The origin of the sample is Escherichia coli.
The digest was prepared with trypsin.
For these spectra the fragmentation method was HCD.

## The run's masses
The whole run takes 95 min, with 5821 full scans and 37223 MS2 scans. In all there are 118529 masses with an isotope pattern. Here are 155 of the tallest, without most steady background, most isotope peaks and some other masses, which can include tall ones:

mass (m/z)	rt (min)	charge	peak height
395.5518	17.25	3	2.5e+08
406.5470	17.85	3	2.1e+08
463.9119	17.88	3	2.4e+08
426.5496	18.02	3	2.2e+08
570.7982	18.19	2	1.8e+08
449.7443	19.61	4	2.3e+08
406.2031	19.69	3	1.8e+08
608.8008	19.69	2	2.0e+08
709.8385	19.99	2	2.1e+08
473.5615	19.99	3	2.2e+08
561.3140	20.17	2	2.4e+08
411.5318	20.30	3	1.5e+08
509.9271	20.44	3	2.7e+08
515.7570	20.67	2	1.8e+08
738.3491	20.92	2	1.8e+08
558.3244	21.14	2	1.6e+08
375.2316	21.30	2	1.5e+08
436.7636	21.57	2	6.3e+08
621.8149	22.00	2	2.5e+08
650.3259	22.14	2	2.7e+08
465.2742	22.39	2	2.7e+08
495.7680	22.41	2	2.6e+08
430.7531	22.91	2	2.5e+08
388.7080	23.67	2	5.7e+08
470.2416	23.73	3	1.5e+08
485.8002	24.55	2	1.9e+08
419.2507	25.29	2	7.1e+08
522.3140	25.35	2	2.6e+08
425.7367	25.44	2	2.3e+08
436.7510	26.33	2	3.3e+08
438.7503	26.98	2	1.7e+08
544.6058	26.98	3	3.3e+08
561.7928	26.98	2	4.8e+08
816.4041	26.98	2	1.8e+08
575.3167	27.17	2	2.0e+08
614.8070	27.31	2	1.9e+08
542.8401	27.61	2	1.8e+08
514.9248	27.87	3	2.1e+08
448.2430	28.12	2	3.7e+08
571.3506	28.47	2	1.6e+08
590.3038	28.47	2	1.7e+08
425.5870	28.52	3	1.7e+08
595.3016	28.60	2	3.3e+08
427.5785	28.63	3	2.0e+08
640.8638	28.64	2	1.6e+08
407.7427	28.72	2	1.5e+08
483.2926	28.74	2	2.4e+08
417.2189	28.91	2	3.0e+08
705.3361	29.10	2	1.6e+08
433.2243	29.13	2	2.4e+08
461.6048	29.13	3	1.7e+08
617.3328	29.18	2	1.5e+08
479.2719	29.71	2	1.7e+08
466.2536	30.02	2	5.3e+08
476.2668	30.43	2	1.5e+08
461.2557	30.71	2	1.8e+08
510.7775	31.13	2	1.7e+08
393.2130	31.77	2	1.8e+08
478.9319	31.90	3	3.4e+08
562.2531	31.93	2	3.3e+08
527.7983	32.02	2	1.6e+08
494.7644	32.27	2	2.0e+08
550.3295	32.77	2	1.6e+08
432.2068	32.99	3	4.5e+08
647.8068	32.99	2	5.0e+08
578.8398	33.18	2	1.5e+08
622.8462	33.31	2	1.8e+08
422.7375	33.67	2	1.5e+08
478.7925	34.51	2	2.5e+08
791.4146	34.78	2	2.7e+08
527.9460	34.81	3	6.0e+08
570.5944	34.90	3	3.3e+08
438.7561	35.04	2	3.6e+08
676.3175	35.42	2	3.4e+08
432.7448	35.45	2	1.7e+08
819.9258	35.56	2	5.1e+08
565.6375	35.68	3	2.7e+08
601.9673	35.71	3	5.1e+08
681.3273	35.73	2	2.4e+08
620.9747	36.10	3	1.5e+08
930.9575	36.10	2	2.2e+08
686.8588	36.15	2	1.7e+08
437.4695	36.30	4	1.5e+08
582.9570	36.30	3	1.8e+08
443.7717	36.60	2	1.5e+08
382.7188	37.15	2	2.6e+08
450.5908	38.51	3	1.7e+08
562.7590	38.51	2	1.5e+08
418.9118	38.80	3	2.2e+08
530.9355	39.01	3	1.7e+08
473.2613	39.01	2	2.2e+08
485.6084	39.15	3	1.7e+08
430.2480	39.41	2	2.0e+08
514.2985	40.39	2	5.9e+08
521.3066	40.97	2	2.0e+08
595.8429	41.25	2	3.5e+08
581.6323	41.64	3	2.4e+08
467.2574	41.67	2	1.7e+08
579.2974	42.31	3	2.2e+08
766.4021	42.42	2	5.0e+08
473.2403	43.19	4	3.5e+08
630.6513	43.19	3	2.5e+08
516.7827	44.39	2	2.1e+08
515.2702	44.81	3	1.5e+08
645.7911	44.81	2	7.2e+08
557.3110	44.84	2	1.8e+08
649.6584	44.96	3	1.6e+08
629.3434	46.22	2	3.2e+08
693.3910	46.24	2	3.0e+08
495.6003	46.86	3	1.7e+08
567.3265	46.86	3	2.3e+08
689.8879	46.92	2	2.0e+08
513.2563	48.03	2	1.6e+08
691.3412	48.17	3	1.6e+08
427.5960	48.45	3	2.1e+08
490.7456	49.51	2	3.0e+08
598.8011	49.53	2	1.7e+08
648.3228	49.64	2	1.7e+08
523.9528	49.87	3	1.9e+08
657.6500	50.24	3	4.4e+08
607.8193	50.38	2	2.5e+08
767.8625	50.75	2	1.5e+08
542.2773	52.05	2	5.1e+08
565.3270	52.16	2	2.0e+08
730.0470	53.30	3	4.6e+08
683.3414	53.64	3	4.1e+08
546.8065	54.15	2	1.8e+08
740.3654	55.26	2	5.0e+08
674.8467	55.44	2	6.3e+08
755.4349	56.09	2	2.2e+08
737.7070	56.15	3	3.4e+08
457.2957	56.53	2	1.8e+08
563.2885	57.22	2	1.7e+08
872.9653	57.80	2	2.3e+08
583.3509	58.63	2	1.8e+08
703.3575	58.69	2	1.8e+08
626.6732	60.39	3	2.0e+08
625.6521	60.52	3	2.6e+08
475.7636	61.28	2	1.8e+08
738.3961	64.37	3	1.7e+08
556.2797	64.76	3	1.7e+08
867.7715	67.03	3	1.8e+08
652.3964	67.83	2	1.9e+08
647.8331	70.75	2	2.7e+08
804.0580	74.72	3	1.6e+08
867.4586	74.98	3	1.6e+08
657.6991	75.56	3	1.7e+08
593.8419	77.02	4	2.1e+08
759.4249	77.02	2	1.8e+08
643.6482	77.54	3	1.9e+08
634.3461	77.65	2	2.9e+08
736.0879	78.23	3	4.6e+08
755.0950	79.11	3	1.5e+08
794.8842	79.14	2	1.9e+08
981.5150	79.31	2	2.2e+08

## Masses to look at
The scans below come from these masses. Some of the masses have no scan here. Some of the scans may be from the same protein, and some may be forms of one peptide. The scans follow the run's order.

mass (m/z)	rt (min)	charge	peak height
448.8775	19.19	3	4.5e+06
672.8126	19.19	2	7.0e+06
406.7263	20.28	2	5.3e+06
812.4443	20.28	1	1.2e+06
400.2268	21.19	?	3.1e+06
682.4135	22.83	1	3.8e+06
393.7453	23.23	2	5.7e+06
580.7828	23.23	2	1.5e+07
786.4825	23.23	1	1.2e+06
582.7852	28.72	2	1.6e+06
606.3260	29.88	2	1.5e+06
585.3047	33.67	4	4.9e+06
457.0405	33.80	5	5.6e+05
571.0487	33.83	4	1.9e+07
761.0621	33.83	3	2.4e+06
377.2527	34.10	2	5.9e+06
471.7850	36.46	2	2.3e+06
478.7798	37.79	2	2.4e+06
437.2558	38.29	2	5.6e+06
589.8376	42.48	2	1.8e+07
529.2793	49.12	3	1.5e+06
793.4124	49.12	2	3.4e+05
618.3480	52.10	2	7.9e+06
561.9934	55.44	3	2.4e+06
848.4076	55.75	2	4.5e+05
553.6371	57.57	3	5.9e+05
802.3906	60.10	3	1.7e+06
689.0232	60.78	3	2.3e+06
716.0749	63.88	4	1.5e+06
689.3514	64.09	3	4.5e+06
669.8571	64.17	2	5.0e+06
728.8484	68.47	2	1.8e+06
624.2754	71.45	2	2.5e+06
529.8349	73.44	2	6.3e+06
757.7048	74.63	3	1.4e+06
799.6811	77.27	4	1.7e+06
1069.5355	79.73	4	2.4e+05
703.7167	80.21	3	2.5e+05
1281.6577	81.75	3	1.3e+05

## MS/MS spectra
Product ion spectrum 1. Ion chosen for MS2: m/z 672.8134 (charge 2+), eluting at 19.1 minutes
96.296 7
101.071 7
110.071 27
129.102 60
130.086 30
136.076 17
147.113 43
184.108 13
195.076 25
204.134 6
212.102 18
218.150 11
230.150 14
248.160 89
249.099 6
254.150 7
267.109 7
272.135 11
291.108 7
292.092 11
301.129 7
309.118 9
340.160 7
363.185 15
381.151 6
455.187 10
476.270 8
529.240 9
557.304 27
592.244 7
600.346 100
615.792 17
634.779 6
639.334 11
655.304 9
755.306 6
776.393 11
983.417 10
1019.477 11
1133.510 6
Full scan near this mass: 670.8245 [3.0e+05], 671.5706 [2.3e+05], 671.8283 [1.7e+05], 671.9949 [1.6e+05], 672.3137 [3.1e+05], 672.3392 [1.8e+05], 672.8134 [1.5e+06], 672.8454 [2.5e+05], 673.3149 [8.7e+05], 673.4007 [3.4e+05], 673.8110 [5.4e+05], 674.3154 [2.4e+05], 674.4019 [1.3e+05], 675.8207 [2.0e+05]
Fragment matches: y1+ = 147.113, y2+ = 248.160, y3+ = 363.185, y4+ = 476.270, y5+ = 639.334, y6+ = 776.393, y8+ = 1019.477, y9+ = 1133.510, y10++ = 615.792, b2+ = 212.102, y1-H2O+ = 129.102, y1-NH3+ = 130.086, y2-H2O+ = 230.150, b2-NH3+ = 195.076, b3-NH3+ = 309.118, a2+ = 184.108, internal EH-H2O = 249.099, internal EH = 267.109, internal HY = 301.129, internal NEH = 381.151, internal PNNE = 455.187, internal HYLD = 529.240, internal PNNEH = 592.244, internal PNNEHY = 755.306, imm H = 110.071, imm Y = 136.076
Proposed sequence: NPNNEHYLDTK
Confidence in the match: 0.99
Source protein: GTP cyclohydrolase-2 (ribA, P0A7I8)

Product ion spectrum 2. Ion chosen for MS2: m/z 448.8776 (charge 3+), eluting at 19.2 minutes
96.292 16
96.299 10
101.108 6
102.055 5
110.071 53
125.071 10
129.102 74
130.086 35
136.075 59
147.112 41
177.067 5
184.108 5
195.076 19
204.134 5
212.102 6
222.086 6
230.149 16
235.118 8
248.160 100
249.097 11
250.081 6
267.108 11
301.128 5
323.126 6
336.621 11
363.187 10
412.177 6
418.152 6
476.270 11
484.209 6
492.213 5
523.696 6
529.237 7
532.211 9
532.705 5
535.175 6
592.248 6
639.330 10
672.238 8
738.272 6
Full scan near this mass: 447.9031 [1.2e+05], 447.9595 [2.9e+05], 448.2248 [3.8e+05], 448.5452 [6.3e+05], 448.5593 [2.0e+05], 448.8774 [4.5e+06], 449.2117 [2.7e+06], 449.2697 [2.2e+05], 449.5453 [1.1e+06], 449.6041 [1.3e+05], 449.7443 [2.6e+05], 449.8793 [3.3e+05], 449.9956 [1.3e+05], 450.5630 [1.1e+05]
Same neutral mass as scan 1, in a different charge state and at about the same time. Shared peaks include that scan's b2+, y1+, y2+, y3+, y4+ and y5+.
Fragment matches: y1+ = 147.112, y2+ = 248.160, y3+ = 363.187, y4+ = 476.270, y5+ = 639.330, b2+ = 212.102, y1-H2O+ = 129.102, y1-NH3+ = 130.086, y2-H2O+ = 230.149, b2-NH3+ = 195.076, a2+ = 184.108, internal EH-H2O = 249.097, internal EH = 267.108, internal HY = 301.128, internal HYLD = 529.237, internal PNNEH = 592.248, imm K = 101.108, imm E = 102.055, imm H = 110.071, imm Y = 136.075
Proposed sequence: NPNNEHYLDTK
Confidence in the match: 0.99
Source protein: GTP cyclohydrolase-2 (ribA, P0A7I8)

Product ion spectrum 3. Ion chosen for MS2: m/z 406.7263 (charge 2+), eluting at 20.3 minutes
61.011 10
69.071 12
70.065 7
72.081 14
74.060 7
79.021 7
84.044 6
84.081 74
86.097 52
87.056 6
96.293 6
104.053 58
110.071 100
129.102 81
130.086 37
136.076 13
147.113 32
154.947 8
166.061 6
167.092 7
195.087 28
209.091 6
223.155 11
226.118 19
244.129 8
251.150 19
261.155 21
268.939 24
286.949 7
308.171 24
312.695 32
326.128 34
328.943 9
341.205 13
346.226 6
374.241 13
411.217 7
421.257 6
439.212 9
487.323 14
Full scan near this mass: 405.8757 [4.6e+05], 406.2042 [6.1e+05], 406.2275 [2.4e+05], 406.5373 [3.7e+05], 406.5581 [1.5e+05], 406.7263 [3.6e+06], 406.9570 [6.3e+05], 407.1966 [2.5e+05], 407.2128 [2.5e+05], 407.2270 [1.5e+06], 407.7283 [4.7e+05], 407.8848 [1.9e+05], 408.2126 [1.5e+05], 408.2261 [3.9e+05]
Fragment matches: y1+ = 147.113, y2+ = 261.155, y3+ = 374.241, y4+ = 487.323, y5++ = 312.695, y6++ = 341.205, b3+ = 326.128, b4+ = 439.212, y1-H2O+ = 129.102, y1-NH3+ = 130.086, y2-NH3+ = 244.129, a4+ = 411.217, internal GH-CO = 167.092, internal GH = 195.087, internal HL-CO = 223.155, internal HL = 251.150, internal GHL = 308.171, internal GHLL = 421.257, imm K-NH3 = 84.081, imm L/I = 86.097, imm N = 87.056, imm M = 104.053, imm H = 110.071
Proposed sequence: MGHLLNK
Confidence in the match: 0.99
Source protein: GTP cyclohydrolase-2 (ribA, P0A7I8)

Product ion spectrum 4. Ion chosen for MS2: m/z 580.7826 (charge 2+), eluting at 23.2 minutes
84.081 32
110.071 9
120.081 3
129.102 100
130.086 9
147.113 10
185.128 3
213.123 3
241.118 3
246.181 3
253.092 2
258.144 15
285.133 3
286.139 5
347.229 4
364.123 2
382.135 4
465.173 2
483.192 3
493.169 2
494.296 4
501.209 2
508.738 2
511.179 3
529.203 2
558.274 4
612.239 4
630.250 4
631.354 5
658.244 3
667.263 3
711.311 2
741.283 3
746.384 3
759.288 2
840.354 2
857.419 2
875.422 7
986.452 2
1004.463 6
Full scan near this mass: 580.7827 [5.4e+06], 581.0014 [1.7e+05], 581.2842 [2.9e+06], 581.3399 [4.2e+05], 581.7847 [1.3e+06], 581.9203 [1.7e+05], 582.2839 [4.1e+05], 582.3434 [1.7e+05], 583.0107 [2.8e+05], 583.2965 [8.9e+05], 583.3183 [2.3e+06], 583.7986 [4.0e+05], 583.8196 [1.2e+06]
Fragment matches: y1+ = 147.113, y2+ = 246.181, y3+ = 347.229, y4+ = 494.296, y5+ = 631.354, y6+ = 746.384, y7+ = 875.422, y8+ = 1004.463, b2+ = 286.139, b5+ = 667.263, y1-NH3+ = 130.086, y7-H2O+ = 857.419, y8-H2O+ = 986.452, a1+ = 129.102, a2+ = 258.144, internal DH = 253.092, internal HF = 285.133, internal EDH-H2O = 364.123, internal EDH = 382.135, internal DHFT = 501.209, internal EEDH = 511.179, internal EDHF = 529.203, imm K-NH3 = 84.081, imm H = 110.071, imm F = 120.081
Proposed sequence: (+57.02)-VEEDHFTVK
Confidence in the match: 0.90
Source protein: Uncharacterized protein YgeY (ygeY, P65809)

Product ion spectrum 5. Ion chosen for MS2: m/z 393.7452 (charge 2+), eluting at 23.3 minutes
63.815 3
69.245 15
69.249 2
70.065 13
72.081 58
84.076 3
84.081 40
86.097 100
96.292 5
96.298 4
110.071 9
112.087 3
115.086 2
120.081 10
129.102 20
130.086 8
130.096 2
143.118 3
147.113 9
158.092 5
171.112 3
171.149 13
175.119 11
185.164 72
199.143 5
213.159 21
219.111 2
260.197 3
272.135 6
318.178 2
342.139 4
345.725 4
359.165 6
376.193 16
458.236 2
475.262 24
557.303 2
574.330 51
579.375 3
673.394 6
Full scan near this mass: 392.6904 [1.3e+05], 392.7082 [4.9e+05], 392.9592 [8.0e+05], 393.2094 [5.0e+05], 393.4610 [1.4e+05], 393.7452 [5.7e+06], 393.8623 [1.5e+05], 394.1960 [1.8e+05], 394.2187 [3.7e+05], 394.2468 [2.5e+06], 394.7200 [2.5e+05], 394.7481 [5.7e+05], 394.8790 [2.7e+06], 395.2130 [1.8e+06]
Fragment matches: y1+ = 175.119, y3+ = 376.193, y4+ = 475.262, y5+ = 574.330, y6+ = 673.394, b2+ = 213.159, y1-NH3+ = 158.092, y2-NH3+ = 272.135, y3-NH3+ = 359.165, y4-NH3+ = 458.236, y5-NH3+ = 557.303, a2+ = 185.164, internal VV-CO = 171.149, internal VV = 199.143, imm V = 72.081, imm L/I = 86.097, imm R-NH3 = 112.087
Proposed sequence: LVVVSNR
Confidence in the match: 0.99
Source protein: Trehalose-6-phosphate synthase (otsA, Q8XCE7)

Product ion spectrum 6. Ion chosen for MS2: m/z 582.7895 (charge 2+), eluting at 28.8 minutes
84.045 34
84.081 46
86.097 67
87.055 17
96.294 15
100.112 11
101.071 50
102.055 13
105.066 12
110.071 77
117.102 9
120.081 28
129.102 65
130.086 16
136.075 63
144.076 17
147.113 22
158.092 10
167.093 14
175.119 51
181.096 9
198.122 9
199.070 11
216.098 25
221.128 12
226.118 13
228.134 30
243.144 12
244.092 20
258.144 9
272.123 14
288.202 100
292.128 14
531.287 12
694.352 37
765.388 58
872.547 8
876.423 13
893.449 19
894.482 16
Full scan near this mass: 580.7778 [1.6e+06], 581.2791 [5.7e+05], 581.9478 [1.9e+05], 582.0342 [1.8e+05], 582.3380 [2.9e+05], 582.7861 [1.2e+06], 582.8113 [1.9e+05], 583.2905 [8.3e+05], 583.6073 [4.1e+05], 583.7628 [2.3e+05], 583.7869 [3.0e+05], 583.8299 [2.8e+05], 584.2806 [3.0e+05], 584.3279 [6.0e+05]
Fragment matches: y1+ = 175.119, y2+ = 288.202, y4+ = 531.287, y5+ = 694.352, y6+ = 765.388, y7+ = 893.449, b3+ = 272.123, y1-NH3+ = 158.092, y7-NH3+ = 876.423, internal QD-CO = 216.098, internal VQ = 228.134, internal QD = 244.092, internal YQ = 292.128, imm Q-NH3 = 84.045, imm L/I = 86.097, imm Q = 101.071, imm Y = 136.075
Proposed sequence: GDVQAYQDIR
Confidence in the match: 0.90
Source protein: Trehalose-6-phosphate synthase (otsA, Q8XCE7)

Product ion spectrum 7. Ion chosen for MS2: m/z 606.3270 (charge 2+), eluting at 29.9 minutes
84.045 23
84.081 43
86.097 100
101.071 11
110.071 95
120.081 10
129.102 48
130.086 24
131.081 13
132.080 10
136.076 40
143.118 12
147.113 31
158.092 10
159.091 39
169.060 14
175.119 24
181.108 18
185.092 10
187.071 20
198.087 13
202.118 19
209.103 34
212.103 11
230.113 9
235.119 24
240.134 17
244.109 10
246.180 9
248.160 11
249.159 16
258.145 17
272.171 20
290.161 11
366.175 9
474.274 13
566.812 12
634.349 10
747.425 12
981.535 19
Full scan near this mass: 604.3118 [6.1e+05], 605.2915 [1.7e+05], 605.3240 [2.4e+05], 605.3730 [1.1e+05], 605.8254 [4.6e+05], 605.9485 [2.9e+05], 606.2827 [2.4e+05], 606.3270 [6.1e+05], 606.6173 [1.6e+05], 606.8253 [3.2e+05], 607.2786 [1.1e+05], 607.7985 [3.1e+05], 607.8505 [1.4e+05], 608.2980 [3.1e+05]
Fragment matches: y1+ = 147.113, y2+ = 246.180, b2+ = 209.103, y1-H2O+ = 129.102, y1-NH3+ = 130.086, a2+ = 181.108, imm E-H2O = 84.045, imm K-NH3 = 84.081, imm L/I = 86.097, imm H = 110.071
Proposed sequence: HAEM(+57.02)LDVIVK
Confidence in the match: 0.25
Close rivals: HAE(+57.02)MLDVIVK (0.05); HAEMLD(+57.02)VIVK (0.05)
Source protein: Trehalose-6-phosphate synthase (otsA, Q8XCE7), if the peptide is right

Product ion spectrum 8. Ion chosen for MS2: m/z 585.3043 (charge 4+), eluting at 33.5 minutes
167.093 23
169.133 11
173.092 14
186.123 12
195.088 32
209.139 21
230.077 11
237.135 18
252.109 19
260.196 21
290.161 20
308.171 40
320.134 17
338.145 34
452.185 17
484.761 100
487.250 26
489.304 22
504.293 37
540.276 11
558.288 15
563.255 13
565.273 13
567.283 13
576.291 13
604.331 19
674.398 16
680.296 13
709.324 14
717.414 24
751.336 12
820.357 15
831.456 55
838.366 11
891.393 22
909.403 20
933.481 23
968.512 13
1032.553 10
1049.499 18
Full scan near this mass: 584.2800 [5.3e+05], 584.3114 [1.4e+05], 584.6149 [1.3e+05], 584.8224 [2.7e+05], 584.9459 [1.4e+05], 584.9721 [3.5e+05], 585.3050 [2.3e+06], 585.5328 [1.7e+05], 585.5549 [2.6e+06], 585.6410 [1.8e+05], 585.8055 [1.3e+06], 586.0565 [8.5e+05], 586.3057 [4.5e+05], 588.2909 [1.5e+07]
Fragment matches: y4+ = 487.250, y5+ = 558.288, y9+ = 1049.499, b2+ = 195.088, b3+ = 308.171, b5+ = 504.293, b7+ = 674.398, b11+ = 1032.553, y5-H2O+ = 540.276, b3-H2O+ = 290.161, a2+ = 167.093, internal PEAH(+57.02)A = 563.255
Proposed sequence: HGIPVIGFGPGKEPEAH(+57.02)APNEK
Confidence in the match: 0.35
Source protein: Uncharacterized protein YgeY (ygeY, P65809), if the peptide is right

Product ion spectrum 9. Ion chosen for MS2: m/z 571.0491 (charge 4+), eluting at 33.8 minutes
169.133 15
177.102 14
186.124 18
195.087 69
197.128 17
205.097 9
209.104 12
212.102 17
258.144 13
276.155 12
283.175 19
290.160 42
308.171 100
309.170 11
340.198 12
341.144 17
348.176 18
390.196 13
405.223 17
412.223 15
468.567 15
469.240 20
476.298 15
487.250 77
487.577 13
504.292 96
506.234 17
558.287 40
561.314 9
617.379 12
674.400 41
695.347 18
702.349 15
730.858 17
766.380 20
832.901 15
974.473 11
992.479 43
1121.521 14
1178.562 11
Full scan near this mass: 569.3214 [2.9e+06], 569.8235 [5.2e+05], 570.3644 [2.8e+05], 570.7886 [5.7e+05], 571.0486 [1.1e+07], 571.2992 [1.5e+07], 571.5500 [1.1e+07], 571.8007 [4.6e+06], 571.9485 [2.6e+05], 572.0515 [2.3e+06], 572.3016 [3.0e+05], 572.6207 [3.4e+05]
Fragment matches: y2+ = 276.155, y3+ = 390.196, y4+ = 487.250, y5+ = 558.287, y6+ = 695.347, y6++ = 348.176, y7+ = 766.380, y9+ = 992.479, y10+ = 1121.521, y13++ = 702.349, y13+++ = 468.567, y14++ = 730.858, y14+++ = 487.577, y16++ = 832.901, b2+ = 195.087, b3+ = 308.171, b4+ = 405.223, b5+ = 504.292, b6+ = 617.379, b7+ = 674.400, y2-H2O+ = 258.144, y4-H2O+ = 469.240, y9-H2O+ = 974.473, b3-H2O+ = 290.160, a5+ = 476.298, internal PV-CO = 169.133, internal GF-CO = 177.102, internal GK = 186.124, internal PV = 197.128, internal GF = 205.097, internal AH = 209.104, internal PN = 212.102, internal PGK = 283.175, internal GPGK = 340.198, internal PNE = 341.144, internal PEAHA = 506.234
Proposed sequence: HGIPVIGFGPGKEPEAHAPNEK
Confidence in the match: 0.99
Source protein: Uncharacterized protein YgeY (ygeY, P65809)

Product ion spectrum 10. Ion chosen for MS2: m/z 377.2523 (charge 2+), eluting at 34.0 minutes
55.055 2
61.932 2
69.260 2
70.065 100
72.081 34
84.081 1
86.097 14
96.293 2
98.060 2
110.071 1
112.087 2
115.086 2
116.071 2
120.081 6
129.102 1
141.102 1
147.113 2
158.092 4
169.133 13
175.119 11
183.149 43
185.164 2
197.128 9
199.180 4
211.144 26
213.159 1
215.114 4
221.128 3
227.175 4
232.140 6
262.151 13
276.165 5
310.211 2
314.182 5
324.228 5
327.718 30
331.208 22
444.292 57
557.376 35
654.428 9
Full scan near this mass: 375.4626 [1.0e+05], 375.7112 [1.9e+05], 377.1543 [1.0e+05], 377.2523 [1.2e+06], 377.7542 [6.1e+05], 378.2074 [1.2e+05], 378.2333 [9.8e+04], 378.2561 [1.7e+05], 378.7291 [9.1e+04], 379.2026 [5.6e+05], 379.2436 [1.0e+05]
Fragment matches: y1+ = 175.119, y2+ = 232.140, y3+ = 331.208, y4+ = 444.292, y5+ = 557.376, y6+ = 654.428, y6++ = 327.718, b2+ = 197.128, b3+ = 310.211, y1-NH3+ = 158.092, y2-NH3+ = 215.114, y3-NH3+ = 314.182, a2+ = 169.133, internal PL-CO = 183.149, internal IV-CO = 185.164, internal LI-CO = 199.180, internal PL = 211.144, internal IV = 213.159, internal LI = 227.175, internal PLI = 324.228, imm P = 70.065, imm V = 72.081, imm L/I = 86.097, imm R-NH3 = 112.087
Proposed sequence: VPLIVGR
Confidence in the match: 0.99
Source protein: GTP cyclohydrolase-2 (ribA, P0A7I8)

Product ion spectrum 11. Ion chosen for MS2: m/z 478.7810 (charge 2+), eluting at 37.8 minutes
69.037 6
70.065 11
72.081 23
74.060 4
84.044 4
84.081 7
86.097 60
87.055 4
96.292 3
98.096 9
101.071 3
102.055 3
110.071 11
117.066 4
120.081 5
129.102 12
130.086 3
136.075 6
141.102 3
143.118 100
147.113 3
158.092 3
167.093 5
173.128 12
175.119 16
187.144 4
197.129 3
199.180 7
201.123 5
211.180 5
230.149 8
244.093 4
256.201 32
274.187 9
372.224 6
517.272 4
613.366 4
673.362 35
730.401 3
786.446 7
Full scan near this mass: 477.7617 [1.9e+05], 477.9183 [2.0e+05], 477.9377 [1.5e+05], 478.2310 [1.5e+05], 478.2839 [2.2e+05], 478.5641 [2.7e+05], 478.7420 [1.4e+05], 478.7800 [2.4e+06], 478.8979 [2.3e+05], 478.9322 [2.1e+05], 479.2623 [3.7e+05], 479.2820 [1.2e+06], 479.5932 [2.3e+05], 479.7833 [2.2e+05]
Fragment matches: y1+ = 175.119, y2+ = 274.187, y4+ = 517.272, y6+ = 673.362, y7+ = 786.446, y1-NH3+ = 158.092, a1+ = 143.118, a2+ = 256.201, internal NE = 244.093, imm V = 72.081, imm E-H2O = 84.044, imm L/I = 86.097, imm N = 87.055, imm E = 102.055
Proposed sequence: (+57.02)-LLGVNEVR
Confidence in the match: 0.90
Source protein: GTP cyclohydrolase-2 (ribA, P0A7I8)

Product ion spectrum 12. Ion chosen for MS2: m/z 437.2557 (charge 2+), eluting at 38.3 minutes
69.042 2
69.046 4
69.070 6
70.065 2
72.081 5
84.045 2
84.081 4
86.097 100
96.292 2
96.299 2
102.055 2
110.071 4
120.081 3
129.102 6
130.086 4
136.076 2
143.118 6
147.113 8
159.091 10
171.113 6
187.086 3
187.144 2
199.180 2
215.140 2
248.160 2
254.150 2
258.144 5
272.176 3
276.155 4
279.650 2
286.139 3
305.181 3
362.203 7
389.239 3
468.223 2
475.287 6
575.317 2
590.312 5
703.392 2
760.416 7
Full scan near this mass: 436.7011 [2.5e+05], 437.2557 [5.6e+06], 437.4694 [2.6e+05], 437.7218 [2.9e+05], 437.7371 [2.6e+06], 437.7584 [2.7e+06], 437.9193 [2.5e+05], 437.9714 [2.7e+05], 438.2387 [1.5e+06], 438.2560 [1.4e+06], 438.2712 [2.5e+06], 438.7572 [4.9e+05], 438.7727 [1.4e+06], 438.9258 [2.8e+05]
Fragment matches: y1+ = 147.113, y2+ = 248.160, y3+ = 305.181, y4+ = 362.203, y5+ = 475.287, y6+ = 590.312, y7+ = 703.392, y8+ = 760.416, b2+ = 171.113, y1-H2O+ = 129.102, y1-NH3+ = 130.086, a2+ = 143.118, internal GID = 286.139, imm K-NH3 = 84.081, imm L/I = 86.097
Proposed sequence: IGIDLGGTK
Confidence in the match: 0.99
Source protein: Fructokinase (mak, P23917)

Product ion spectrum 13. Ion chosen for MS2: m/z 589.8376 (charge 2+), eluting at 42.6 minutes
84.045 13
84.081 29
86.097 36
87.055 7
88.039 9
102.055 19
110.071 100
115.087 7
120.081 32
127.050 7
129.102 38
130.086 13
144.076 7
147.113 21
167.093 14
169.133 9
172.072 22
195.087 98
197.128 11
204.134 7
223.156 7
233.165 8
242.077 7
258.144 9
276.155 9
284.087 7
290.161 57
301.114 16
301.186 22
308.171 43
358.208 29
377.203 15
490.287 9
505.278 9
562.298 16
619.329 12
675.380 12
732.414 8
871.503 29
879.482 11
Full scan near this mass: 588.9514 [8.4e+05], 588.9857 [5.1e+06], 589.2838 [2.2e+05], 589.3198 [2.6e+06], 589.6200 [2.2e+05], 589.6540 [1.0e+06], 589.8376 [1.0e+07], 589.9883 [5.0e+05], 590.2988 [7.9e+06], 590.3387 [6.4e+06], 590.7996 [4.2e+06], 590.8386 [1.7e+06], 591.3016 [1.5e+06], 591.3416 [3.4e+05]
Fragment matches: y1+ = 147.113, y2+ = 204.134, y3+ = 301.186, y4+ = 358.208, y5+ = 505.278, y6+ = 562.298, y7+ = 675.380, y9+ = 871.503, b2+ = 195.087, b3+ = 308.171, y1-H2O+ = 129.102, y1-NH3+ = 130.086, b3-H2O+ = 290.161, a2+ = 167.093, internal PV-CO = 169.133, internal PV = 197.128, imm K-NH3 = 84.081, imm L/I = 86.097, imm H = 110.071, imm F = 120.081
Proposed sequence: HGIPVIGFGPGK
Confidence in the match: 0.99
Source protein: Uncharacterized protein YgeY (ygeY, P65809)
Probably mixed in: NGEFIEITEK (2+), giving b2+ = 172.072, y2+ = 276.155, b3+ = 301.114, y3+ = 377.203, y4+ = 490.287, y5+ = 619.329, y6+ = 732.414, y7+ = 879.482

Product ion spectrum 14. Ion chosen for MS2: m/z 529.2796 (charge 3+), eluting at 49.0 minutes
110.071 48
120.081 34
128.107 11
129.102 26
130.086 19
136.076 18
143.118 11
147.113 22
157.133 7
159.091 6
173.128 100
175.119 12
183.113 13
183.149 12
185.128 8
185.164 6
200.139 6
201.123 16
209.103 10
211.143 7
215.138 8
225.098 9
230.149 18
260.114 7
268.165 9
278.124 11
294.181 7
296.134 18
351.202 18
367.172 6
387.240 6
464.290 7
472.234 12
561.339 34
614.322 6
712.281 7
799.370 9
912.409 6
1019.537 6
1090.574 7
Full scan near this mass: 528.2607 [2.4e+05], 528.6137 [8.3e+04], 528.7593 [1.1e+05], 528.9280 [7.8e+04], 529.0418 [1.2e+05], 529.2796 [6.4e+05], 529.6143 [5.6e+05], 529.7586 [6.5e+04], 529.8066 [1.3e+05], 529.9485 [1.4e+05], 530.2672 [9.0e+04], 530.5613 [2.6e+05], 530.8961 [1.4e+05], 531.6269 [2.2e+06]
Fragment matches: y1+ = 147.113, y2+ = 294.181, y3+ = 351.202, y4+ = 464.290, y5+ = 561.339, y9+ = 1019.537, y10+ = 1090.574, y11++ = 614.322, b2+ = 201.123, b9+ = 912.409, y1-H2O+ = 129.102, y1-NH3+ = 130.086, b2-H2O+ = 183.113, a2+ = 173.128, internal IA-CO = 157.133, internal LP-CO = 183.149, internal IA = 185.128, internal HA = 209.103, internal LP = 211.143, internal SH = 225.098, internal PLG = 268.165, internal ASH-H2O = 278.124, internal ASH = 296.134, internal ASHA = 367.172, imm H = 110.071, imm F = 120.081
Proposed sequence: SIASHATDELPLGFK
Confidence in the match: 0.99
Source protein: Probable multidrug ABC transporter ATP-binding protein YbhF (ybhF, P0A9U1)

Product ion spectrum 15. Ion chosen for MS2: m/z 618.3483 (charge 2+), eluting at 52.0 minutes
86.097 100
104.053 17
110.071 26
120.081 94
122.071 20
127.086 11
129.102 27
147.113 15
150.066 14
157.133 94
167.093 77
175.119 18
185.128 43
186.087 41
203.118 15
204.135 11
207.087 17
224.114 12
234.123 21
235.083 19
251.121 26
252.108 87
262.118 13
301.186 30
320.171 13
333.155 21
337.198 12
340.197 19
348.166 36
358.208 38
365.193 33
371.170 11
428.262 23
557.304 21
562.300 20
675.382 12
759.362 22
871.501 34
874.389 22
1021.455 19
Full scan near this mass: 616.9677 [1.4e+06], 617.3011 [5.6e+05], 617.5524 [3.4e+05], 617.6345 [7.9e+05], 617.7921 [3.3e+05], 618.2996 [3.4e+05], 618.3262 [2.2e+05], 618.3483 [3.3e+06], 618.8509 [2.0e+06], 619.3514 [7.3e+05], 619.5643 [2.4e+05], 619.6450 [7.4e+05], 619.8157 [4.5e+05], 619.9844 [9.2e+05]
Fragment matches: y1+ = 147.113, y2+ = 204.135, y3+ = 301.186, y4+ = 358.208, y6+ = 562.300, y7+ = 675.382, y9+ = 871.501, b2+ = 252.108, b3+ = 365.193, y1-H2O+ = 129.102, y4-H2O+ = 340.197, a1+ = 167.093, a2+ = 224.114, a3+ = 337.198, internal GFG = 262.118, imm L/I = 86.097, imm H = 110.071, imm F = 120.081
Proposed sequence: (+57.02)-HGIPVIGFGPGK
Confidence in the match: 0.40
Close rivals: H(+57.02)GIPVIGFGPGK (0.30)
Source protein: Uncharacterized protein YgeY (ygeY, P65809), if the peptide is right

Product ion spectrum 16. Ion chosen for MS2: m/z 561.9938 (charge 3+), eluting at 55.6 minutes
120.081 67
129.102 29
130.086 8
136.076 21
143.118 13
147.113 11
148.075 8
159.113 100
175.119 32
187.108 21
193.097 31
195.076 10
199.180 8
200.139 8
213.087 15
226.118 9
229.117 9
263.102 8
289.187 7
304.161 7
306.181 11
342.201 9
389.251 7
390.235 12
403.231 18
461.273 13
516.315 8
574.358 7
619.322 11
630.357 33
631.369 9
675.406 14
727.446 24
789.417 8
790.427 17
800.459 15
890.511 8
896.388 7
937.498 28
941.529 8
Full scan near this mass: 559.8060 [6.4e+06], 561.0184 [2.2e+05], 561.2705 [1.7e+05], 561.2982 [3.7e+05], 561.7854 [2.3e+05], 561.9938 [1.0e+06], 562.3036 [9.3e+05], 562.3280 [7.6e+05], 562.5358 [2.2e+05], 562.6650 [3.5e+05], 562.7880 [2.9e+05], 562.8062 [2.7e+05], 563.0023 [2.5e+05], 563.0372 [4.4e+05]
Fragment matches: y1+ = 175.119, y2+ = 304.161, y3+ = 403.231, y4+ = 516.315, y5+ = 630.357, y7+ = 800.459, b9+ = 941.529
Proposed sequence: KVEILTEAGINIVER
Confidence in the match: 0.99
Source protein: GTP cyclohydrolase-2 (ribA, P0A7I8)
Probably mixed in: SVFDTLATAAK (2+), giving y1+ = 147.113, b2+ = 187.108, y3+ = 289.187, y4+ = 390.235, y5+ = 461.273, y6+ = 574.358, y7+ = 675.406, y8+ = 790.427, y9+ = 937.498

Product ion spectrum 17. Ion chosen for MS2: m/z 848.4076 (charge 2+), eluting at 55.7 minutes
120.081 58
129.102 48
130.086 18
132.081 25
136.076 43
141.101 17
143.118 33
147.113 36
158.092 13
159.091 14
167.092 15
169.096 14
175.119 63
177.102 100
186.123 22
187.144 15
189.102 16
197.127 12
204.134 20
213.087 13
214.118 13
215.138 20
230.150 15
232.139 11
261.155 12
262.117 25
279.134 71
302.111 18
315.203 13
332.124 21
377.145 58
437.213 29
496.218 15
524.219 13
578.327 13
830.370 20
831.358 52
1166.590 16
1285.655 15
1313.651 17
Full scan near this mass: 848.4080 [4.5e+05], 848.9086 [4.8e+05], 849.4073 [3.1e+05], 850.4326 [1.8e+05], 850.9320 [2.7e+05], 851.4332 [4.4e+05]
Fragment matches: y1+ = 147.113, y5+ = 578.327, b2+ = 262.117, b3+ = 377.145, b4+ = 524.219, y1-H2O+ = 129.102, y1-NH3+ = 130.086, a1+ = 177.102, a4+ = 496.218, imm F = 120.081
Proposed sequence: (+57.02)-FGDFAATDHVNFAVK
Confidence in the match: 0.40
Source protein: Probable multidrug ABC transporter ATP-binding protein YbhF (ybhF, P0A9U1), if the peptide is right

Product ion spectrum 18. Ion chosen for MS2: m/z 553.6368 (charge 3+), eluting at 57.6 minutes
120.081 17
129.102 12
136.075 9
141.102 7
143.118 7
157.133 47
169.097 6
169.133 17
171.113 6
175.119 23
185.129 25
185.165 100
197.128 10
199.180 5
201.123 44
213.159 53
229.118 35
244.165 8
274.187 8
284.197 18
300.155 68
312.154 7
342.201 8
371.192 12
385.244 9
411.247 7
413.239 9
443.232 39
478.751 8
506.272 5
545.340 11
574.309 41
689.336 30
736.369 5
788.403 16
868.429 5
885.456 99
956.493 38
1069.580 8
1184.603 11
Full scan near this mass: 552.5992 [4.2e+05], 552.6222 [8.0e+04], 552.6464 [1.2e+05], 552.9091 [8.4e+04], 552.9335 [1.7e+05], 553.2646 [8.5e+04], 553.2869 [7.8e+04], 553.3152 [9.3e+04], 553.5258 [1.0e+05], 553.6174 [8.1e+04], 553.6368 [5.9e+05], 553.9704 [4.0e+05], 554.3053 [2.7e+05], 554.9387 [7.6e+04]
Fragment matches: no assignments
Proposed sequence: unassigned

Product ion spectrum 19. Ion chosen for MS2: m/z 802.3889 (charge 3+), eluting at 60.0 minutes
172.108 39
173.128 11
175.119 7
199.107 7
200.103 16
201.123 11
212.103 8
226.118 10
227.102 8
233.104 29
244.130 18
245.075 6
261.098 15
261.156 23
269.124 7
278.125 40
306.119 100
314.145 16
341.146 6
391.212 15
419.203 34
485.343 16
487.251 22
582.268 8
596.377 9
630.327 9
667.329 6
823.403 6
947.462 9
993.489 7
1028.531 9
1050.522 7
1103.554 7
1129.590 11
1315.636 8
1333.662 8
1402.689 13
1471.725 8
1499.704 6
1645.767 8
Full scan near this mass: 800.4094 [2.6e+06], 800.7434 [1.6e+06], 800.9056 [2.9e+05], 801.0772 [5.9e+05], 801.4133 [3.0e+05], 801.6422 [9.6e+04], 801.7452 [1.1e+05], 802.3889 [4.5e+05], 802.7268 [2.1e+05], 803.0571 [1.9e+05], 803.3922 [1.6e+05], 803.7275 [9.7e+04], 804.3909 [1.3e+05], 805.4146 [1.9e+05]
Fragment matches: y4+ = 485.343, y9+ = 1028.531, y10+ = 1129.590, y12+ = 1315.636, y13+ = 1402.689, y15+ = 1645.767, y15++ = 823.403, b2+ = 200.103, b4+ = 314.145, y5-NH3+ = 596.377, a2+ = 172.108, internal DQP = 341.146
Proposed sequence: (+57.02)-AAGGLWFGWSGETGNEDQPLKK
Confidence in the match: 0.35
Source protein: Trehalose-6-phosphate synthase (otsA, Q8XCE7), if the peptide is right

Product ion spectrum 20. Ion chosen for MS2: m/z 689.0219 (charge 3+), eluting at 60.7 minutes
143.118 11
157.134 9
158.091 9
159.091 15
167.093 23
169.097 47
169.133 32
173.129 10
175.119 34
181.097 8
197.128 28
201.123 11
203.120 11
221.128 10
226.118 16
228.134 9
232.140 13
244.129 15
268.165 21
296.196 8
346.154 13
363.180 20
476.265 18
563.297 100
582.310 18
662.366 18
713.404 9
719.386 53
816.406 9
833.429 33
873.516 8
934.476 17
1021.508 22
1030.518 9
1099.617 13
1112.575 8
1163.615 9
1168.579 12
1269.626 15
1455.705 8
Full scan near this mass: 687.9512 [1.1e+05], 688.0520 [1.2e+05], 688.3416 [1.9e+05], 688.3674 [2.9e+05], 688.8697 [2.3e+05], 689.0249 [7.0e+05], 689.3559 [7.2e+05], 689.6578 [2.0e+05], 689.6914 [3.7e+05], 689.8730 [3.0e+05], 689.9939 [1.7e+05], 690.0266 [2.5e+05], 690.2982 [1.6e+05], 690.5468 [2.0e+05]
Fragment matches: y1+ = 175.119, y2+ = 232.140, y3+ = 363.180, y4+ = 476.265, y5+ = 563.297, y6+ = 662.366, y7+ = 719.386, y8+ = 833.429, y9+ = 934.476, y10+ = 1021.508, y11+ = 1168.579, y12+ = 1269.626, y13+ = 1455.705, b2+ = 169.097, b3+ = 268.165, y1-NH3+ = 158.091, y3-NH3+ = 346.154, y8-NH3+ = 816.406, internal PV-CO = 169.133, internal SI-CO = 173.129, internal PV = 197.128, internal SI = 201.123, internal DK = 244.129, internal PVV = 296.196, imm W = 159.091
Proposed sequence: APVVDKWTFSTNGVSIMGR
Confidence in the match: 0.99
Source protein: Uncharacterized protein YgeY (ygeY, P65809)

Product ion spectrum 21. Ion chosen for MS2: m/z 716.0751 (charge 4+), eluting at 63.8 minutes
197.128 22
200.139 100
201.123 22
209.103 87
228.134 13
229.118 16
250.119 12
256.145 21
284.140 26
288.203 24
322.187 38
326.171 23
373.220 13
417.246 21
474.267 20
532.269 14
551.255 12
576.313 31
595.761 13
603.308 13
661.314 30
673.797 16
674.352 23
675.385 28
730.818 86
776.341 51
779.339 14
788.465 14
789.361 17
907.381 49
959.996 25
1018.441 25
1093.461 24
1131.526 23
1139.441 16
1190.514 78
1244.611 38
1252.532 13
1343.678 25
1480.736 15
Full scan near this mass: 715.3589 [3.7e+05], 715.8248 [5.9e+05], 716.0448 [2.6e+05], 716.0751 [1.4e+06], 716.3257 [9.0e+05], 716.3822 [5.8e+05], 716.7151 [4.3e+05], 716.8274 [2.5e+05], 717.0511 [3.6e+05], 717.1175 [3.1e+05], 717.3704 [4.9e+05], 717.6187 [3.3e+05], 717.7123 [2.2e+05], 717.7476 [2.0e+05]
Fragment matches: y2+ = 288.203, y3+ = 417.246, y4+ = 532.269, y5+ = 661.314, y6+ = 776.341, y7+ = 907.381, y8+ = 1093.461, y9+ = 1190.514, y9++ = 595.761, b2+ = 209.103, b3+ = 322.187, b6+ = 551.255, b14++ = 673.797, b15++ = 730.818, b16++ = 779.339, internal IGG = 228.134, internal PW-CO = 256.145, internal PW = 284.140
Proposed sequence: AHIGGN(+0.98)GTAGEWGHNPLPWMDEDELR selected as M+1
Confidence in the match: 0.90
Source protein: Fructokinase (mak, P23917)

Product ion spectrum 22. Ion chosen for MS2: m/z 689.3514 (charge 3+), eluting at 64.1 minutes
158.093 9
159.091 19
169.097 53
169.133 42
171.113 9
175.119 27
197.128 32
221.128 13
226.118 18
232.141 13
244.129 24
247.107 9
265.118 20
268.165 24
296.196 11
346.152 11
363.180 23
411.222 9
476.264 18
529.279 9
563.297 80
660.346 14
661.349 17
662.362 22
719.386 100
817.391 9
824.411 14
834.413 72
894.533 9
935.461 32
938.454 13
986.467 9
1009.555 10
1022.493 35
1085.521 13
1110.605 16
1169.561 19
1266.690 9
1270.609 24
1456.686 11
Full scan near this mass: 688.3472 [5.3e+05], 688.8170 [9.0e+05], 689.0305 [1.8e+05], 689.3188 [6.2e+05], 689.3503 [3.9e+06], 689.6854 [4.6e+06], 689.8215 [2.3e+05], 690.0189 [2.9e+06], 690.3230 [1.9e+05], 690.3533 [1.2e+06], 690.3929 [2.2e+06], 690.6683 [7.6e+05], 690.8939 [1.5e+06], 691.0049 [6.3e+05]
Compared with scan 20, this peptide measures about 0.99 Da heavier. The peaks in common include that scan's b3+, y1+, y2+, y3+, y4+, y5+, y6+ and y7+. Moved by the same mass: that scan's y8+ to 834.413, y9+ to 935.461, y10+ to 1022.493, y11+ to 1169.561, y12+ to 1270.609.
Fragment matches: y1+ = 175.119, y2+ = 232.141, y3+ = 363.180, y4+ = 476.264, y5+ = 563.297, y6+ = 662.362, y7+ = 719.386, y8+ = 834.413, y9+ = 935.461, y10+ = 1022.493, y11+ = 1169.561, y12+ = 1270.609, y13+ = 1456.686, b2+ = 169.097, b3+ = 268.165, y1-NH3+ = 158.093, y3-NH3+ = 346.152, y8-NH3+ = 817.391, internal PV-CO = 169.133, internal PV = 197.128, internal DK = 244.129, internal PVV = 296.196, internal PVVD = 411.222, internal VDKW = 529.279, imm W = 159.091
Proposed sequence: APVVDKWTFSTN(+0.98)GVSIMGR
Confidence in the match: 0.99
Source protein: Uncharacterized protein YgeY (ygeY, P65809)

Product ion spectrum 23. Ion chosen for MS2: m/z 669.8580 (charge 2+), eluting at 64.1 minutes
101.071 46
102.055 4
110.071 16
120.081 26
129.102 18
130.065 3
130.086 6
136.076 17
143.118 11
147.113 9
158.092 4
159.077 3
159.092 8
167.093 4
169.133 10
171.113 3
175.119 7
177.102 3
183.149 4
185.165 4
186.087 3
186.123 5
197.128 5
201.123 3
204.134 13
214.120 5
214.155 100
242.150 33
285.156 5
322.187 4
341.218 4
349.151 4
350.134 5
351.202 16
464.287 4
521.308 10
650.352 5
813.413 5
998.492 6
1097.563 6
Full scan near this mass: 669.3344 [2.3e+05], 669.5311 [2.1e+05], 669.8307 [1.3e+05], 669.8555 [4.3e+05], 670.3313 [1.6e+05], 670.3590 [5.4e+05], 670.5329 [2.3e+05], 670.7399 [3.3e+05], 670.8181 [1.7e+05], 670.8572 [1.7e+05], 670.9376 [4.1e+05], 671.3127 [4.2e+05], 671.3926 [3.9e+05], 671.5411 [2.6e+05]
Fragment matches: y1+ = 147.113, y2+ = 204.134, y3+ = 351.202, y4+ = 464.287, y5+ = 521.308, y6+ = 650.352, y7+ = 813.413, y9+ = 998.492, y10+ = 1097.563, b2+ = 242.150, b3+ = 341.218, y1-H2O+ = 129.102, y1-NH3+ = 130.086, y2-H2O+ = 186.123, a1+ = 101.071, a2+ = 214.155, internal GL-CO = 143.118, internal NA-CO = 158.092, internal GL = 171.113, internal NA = 186.087, internal VN = 214.120, internal VNA = 285.156, internal NAY = 349.151, internal YEG = 350.134, imm E = 102.055, imm F = 120.081, imm Y = 136.076
Proposed sequence: (+57.02)-ALVNAYEGLFGK
Confidence in the match: 0.70
Source protein: Uncharacterized protein YgeY (ygeY, P65809), if the peptide is right

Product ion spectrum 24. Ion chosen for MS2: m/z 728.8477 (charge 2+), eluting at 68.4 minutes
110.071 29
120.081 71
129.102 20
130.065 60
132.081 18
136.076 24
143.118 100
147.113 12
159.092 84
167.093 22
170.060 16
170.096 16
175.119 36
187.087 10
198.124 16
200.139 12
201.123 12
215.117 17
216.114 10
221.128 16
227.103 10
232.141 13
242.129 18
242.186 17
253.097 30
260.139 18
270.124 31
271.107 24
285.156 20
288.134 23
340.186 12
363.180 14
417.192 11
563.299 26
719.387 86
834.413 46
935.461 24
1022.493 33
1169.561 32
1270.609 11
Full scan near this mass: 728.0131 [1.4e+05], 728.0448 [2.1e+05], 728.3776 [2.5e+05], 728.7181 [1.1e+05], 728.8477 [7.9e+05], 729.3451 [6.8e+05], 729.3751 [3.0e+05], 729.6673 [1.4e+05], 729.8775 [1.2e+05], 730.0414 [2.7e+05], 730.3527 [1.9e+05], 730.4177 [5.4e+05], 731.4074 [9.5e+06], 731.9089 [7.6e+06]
Compared with scan 22, the neutral mass is about 609.35 Da lighter. Shared peaks include that scan's y3+, y5+, y7+, y8+, y9+, y10+, y11+ and y12+.
Fragment matches: y1+ = 175.119, y2+ = 232.141, y3+ = 363.180, y5+ = 563.299, y7+ = 719.387, y8+ = 834.413, y9+ = 935.461, y10+ = 1022.493, y11+ = 1169.561, y12+ = 1270.609, b2+ = 288.134, b2-H2O+ = 270.124, b3-H2O+ = 417.192, a2+ = 260.139, internal SI = 201.123, imm F = 120.081, imm W = 159.092
Proposed sequence: WTFSTN(+0.98)GVSIMGR
Confidence in the match: 0.99
Source protein: Uncharacterized protein YgeY (ygeY, P65809)

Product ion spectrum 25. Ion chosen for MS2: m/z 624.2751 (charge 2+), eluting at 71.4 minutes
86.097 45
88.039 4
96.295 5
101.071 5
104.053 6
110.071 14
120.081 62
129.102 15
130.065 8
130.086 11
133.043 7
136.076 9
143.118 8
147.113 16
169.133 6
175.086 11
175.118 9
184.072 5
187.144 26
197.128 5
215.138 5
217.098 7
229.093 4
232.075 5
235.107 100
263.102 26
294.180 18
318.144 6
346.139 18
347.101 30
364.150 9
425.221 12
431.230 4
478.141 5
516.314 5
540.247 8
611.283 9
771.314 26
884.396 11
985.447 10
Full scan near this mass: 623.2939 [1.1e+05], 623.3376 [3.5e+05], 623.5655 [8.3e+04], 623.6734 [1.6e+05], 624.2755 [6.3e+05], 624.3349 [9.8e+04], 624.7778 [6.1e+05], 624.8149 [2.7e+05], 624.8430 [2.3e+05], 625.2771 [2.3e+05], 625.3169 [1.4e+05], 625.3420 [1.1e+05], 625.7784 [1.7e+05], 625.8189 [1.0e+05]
Fragment matches: y1+ = 147.113, y2+ = 294.180, y3+ = 425.221, y4+ = 540.247, y5+ = 611.283, y6+ = 771.314, y7+ = 884.396, y8+ = 985.447, b2+ = 263.102, b3+ = 364.150, y1-H2O+ = 129.102, y1-NH3+ = 130.086, b3-H2O+ = 346.139, a1+ = 88.039, a2+ = 235.107, internal TL-CO = 187.144, internal TL-H2O = 197.128, internal TL = 215.138, internal C(+57.02)A = 232.075, internal C(+57.02)AD = 347.101, internal C(+57.02)ADM = 478.141, imm L/I = 86.097, imm M = 104.053, imm F = 120.081, imm C(cam) = 133.043
Proposed sequence: DFTLC(+57.02)ADMFK
Confidence in the match: 0.99
Source protein: GTP cyclohydrolase-2 (ribA, P0A7I8)

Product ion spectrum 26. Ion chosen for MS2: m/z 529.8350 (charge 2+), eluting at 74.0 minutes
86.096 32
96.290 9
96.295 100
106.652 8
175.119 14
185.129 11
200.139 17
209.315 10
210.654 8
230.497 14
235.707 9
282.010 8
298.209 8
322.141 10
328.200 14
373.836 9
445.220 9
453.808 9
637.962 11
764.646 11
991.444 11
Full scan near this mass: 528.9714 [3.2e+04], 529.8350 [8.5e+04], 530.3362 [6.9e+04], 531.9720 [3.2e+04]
Fragment matches: no assignments
Proposed sequence: no confident match

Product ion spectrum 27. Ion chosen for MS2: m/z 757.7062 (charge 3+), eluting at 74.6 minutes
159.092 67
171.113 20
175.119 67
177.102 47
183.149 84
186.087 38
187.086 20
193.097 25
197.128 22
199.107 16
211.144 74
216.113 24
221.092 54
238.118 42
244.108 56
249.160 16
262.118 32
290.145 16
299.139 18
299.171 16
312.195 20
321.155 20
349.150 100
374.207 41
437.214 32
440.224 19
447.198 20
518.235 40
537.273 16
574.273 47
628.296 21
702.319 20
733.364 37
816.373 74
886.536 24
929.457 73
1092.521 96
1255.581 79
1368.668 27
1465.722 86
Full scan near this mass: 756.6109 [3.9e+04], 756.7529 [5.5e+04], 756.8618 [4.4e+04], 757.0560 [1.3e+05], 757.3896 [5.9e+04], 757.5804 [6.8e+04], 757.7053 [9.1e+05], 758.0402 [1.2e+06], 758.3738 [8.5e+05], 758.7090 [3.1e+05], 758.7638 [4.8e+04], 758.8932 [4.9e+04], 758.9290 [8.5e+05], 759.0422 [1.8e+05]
Fragment matches: y1+ = 175.119, y2+ = 290.145, y3+ = 437.214, y4+ = 574.273, y6+ = 816.373, y7+ = 929.457, y8+ = 1092.521, y9+ = 1255.581, y9++ = 628.296, y10+ = 1368.668, y11+ = 1465.722, y11++ = 733.364, b2+ = 221.092, b3+ = 349.150, a2+ = 193.097, a3+ = 321.155, internal LG = 171.113, internal PL-CO = 183.149, internal GQ = 186.087, internal TP = 199.107, internal PL = 211.144, internal GW-CO = 216.113, internal GW = 244.108, internal GQL = 299.171, internal PLY = 374.207, internal PLYY = 537.273, imm W = 159.092
Proposed sequence: YGQLGWTPLYYLNQHFDR
Confidence in the match: 0.99
Source protein: Trehalose-6-phosphate synthase (otsA, Q8XCE7)

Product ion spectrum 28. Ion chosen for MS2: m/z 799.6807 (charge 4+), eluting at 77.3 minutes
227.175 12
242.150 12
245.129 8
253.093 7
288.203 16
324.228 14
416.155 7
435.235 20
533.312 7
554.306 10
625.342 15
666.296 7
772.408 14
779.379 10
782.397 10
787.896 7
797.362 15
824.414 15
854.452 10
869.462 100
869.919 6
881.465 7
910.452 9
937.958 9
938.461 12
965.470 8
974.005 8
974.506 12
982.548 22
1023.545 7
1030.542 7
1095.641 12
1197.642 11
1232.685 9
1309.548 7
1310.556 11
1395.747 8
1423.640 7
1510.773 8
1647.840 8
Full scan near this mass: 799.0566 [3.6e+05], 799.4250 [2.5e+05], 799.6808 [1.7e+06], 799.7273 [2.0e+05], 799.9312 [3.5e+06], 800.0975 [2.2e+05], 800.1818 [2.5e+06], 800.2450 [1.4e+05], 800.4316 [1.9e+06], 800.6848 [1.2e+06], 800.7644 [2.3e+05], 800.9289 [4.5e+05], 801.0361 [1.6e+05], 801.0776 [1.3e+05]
Fragment matches: y2+ = 288.203, y4+ = 554.306, y5+ = 625.342, y6+ = 772.408, y7+ = 869.462, y7++ = 435.235, y8+ = 982.548, y9+ = 1095.641, y10+ = 1232.685, y11+ = 1395.747, y12+ = 1510.773, y13+ = 1647.840, y13++ = 824.414, y15++ = 974.005, y16++ = 1030.542, b2+ = 227.175, b3+ = 324.228, b9+ = 1023.545, b22+++ = 881.465, internal LQ = 242.150, internal PF = 245.129, internal HD = 253.093, internal HDY = 416.155, y15++ 13C = 974.506
Proposed sequence: LLPLLQDDDIIWIHDYHLLPFAHELR
Confidence in the match: 0.99
Source protein: Trehalose-6-phosphate synthase (otsA, Q8XCE7)

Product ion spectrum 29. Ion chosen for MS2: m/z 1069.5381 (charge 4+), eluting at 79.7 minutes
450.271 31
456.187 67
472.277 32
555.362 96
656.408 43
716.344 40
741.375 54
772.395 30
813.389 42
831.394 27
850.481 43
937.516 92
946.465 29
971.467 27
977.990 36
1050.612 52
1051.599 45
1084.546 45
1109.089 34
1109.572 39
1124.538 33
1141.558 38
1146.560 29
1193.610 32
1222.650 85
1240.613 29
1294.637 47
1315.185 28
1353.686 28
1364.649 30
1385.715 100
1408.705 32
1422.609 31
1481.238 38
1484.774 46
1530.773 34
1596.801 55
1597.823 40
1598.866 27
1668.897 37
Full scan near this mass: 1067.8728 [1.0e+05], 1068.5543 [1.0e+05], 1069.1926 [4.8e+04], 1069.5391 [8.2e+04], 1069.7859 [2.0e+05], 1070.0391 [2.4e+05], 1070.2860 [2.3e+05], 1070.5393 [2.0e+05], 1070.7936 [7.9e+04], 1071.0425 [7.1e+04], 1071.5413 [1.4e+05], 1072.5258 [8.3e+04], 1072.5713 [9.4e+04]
Fragment matches: no assignments
Proposed sequence: no peptide assigned

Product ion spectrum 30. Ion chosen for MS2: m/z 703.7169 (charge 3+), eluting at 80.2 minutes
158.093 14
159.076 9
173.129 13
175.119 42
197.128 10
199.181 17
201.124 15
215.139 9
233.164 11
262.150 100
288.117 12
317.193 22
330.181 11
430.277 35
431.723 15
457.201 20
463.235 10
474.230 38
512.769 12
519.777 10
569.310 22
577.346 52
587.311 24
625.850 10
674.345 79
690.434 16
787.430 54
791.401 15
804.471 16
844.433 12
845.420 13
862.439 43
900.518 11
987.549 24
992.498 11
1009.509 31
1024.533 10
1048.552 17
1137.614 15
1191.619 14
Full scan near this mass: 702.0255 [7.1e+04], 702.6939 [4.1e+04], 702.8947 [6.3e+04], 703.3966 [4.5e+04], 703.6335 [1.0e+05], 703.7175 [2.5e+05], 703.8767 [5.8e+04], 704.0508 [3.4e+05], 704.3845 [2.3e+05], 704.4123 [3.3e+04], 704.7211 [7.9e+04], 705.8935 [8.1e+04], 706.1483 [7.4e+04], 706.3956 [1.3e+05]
Fragment matches: y1+ = 175.119, y2+ = 262.150, y4+ = 474.230, y5+ = 587.311, y6+ = 674.345, y7+ = 787.430, y8+ = 900.518, y9+ = 987.549, b7+ = 791.401, b8+ = 862.439, b8++ = 431.723, b9+ = 1009.509, y1-NH3+ = 158.093, y4-NH3+ = 457.201, b8-H2O+ = 844.433, b8-NH3+ = 845.420, b11-H2O+ = 1191.619, internal IS-CO = 173.129, internal PV = 197.128, internal IS = 201.124
Proposed sequence: QSHPVLEAFISLLSLPDSR
Confidence in the match: 0.99
Source protein: RecBCD enzyme subunit RecC (recC, P07648)

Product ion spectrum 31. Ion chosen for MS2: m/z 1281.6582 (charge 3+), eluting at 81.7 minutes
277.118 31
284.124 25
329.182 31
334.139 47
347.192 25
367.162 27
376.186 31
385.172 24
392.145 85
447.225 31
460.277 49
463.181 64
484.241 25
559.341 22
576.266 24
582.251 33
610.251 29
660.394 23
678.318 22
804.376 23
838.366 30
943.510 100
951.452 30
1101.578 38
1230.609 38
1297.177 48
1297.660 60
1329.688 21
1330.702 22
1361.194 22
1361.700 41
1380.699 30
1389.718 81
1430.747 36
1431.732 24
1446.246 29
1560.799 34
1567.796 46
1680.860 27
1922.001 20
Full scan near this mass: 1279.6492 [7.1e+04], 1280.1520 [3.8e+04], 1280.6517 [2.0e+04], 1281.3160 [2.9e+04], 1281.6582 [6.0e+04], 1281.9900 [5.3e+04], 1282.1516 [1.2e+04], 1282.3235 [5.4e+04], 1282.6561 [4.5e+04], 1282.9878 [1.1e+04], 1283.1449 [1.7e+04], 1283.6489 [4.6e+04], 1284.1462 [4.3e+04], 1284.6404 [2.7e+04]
Fragment matches: y3+ = 347.192, y4+ = 460.277, y5+ = 559.341, y6+ = 660.394, y9+ = 943.510, y11+ = 1101.578, y12+ = 1230.609, y13+ = 1329.688, y14+ = 1430.747, y15+ = 1567.796, y16+ = 1680.860, y19+ = 1922.001, y26++ = 1297.177, y28++ = 1361.194, y29++ = 1389.718, y30++ = 1446.246, b2+ = 277.118, b3+ = 392.145, b4+ = 463.181, b5+ = 610.251, b7+ = 838.366, b8+ = 951.452, y3-H2O+ = 329.182, y29-H2O++ = 1380.699, b26-H2O++ = 1297.660, a5+ = 582.251, internal PGE = 284.124, internal DAF = 334.139, internal FID = 376.186, internal EGTP = 385.172, internal DAFI = 447.225, internal PGETV = 484.241, y13+ 13C = 1330.702, y28++ 13C = 1361.700
Proposed sequence: FEDAFIDLLGGAGTSESPLGAILHTVEGTPGETVIEAK selected as M+1
Confidence in the match: 0.99
Source protein: Probable multidrug ABC transporter ATP-binding protein YbhF (ybhF, P0A9U1)

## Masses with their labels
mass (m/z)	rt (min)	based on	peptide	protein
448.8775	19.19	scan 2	NPNNEHYLDTK	ribA
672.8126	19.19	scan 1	NPNNEHYLDTK	ribA
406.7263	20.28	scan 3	MGHLLNK	ribA
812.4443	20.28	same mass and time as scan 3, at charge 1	MGHLLNK	ribA
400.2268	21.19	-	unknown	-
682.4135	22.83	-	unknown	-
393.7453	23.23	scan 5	LVVVSNR	otsA
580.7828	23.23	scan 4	(+57.02)-VEEDHFTVK	ygeY
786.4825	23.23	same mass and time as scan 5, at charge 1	LVVVSNR	otsA
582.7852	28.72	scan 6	GDVQAYQDIR	otsA
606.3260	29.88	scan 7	HAEM(+57.02)LDVIVK (only a guess)	otsA, if the peptide is right
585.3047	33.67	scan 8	HGIPVIGFGPGKEPEAH(+57.02)APNEK (only a guess)	ygeY, if the peptide is right
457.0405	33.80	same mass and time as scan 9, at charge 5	HGIPVIGFGPGKEPEAHAPNEK	ygeY
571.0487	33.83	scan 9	HGIPVIGFGPGKEPEAHAPNEK	ygeY
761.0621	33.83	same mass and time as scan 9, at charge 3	HGIPVIGFGPGKEPEAHAPNEK	ygeY
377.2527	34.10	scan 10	VPLIVGR	ribA
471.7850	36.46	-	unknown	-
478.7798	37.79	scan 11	(+57.02)-LLGVNEVR	ribA
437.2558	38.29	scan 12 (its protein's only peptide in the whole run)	IGIDLGGTK	mak (rests on one peptide)
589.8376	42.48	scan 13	HGIPVIGFGPGK	ygeY
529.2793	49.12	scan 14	SIASHATDELPLGFK	ybhF
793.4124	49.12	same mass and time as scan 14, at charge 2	SIASHATDELPLGFK	ybhF
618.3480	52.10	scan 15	(+57.02)-HGIPVIGFGPGK (only a guess)	ygeY, if the peptide is right
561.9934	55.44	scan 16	KVEILTEAGINIVER	ribA
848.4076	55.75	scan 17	(+57.02)-FGDFAATDHVNFAVK (only a guess)	ybhF, if the peptide is right
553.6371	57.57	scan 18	unknown	-
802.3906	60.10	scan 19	(+57.02)-AAGGLWFGWSGETGNEDQPLKK (only a guess)	otsA, if the peptide is right
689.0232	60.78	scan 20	APVVDKWTFSTNGVSIMGR	ygeY
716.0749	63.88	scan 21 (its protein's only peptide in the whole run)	AHIGGN(+0.98)GTAGEWGHNPLPWMDEDELR selected as M+1	mak (rests on one peptide)
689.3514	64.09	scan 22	APVVDKWTFSTN(+0.98)GVSIMGR	ygeY
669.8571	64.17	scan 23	(+57.02)-ALVNAYEGLFGK (uncertain)	ygeY, if the peptide is right
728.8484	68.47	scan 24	WTFSTN(+0.98)GVSIMGR	ygeY
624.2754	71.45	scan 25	DFTLC(+57.02)ADMFK	ribA
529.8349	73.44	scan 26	unknown	-
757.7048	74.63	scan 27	YGQLGWTPLYYLNQHFDR	otsA
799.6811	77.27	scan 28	LLPLLQDDDIIWIHDYHLLPFAHELR	otsA
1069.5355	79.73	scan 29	unknown	-
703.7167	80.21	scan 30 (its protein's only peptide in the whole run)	QSHPVLEAFISLLSLPDSR	recC (rests on one peptide)
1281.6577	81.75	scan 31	FEDAFIDLLGGAGTSESPLGAILHTVEGTPGETVIEAK selected as M+1	ybhF

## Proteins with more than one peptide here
- Scans 1, 2, 3, 10, 11, 16 and 25: 6 peptides of GTP cyclohydrolase-2 (ribA, P0A7I8). These scans cover residues 129-146, 154-186 and 190-196 of its 196 residues.
- Scans 4, 9, 13, 20, 22 and 24: 5 peptides of Uncharacterized protein YgeY (ygeY, P65809). These scans cover residues 318-326 and 339-379 of its 403 residues. Scans 8, 15 and 23 may belong here too.
- Scans 5, 6, 27 and 28: 4 peptides of Trehalose-6-phosphate synthase (otsA, Q8XCE7). These scans cover residues 4-10, 117-142, 302-311 and 325-342 of its 474 residues. Scans 7 and 19 may belong here too.
- Scans 12 and 21: 2 peptides of Fructokinase (mak, P23917). These scans cover residues 3-11 and 144-169 of its 302 residues.
- Scans 14 and 31: 2 peptides of Probable multidrug ABC transporter ATP-binding protein YbhF (ybhF, P0A9U1). These scans cover residues 296-333 and 452-466 of its 578 residues. Scan 17 may belong here too.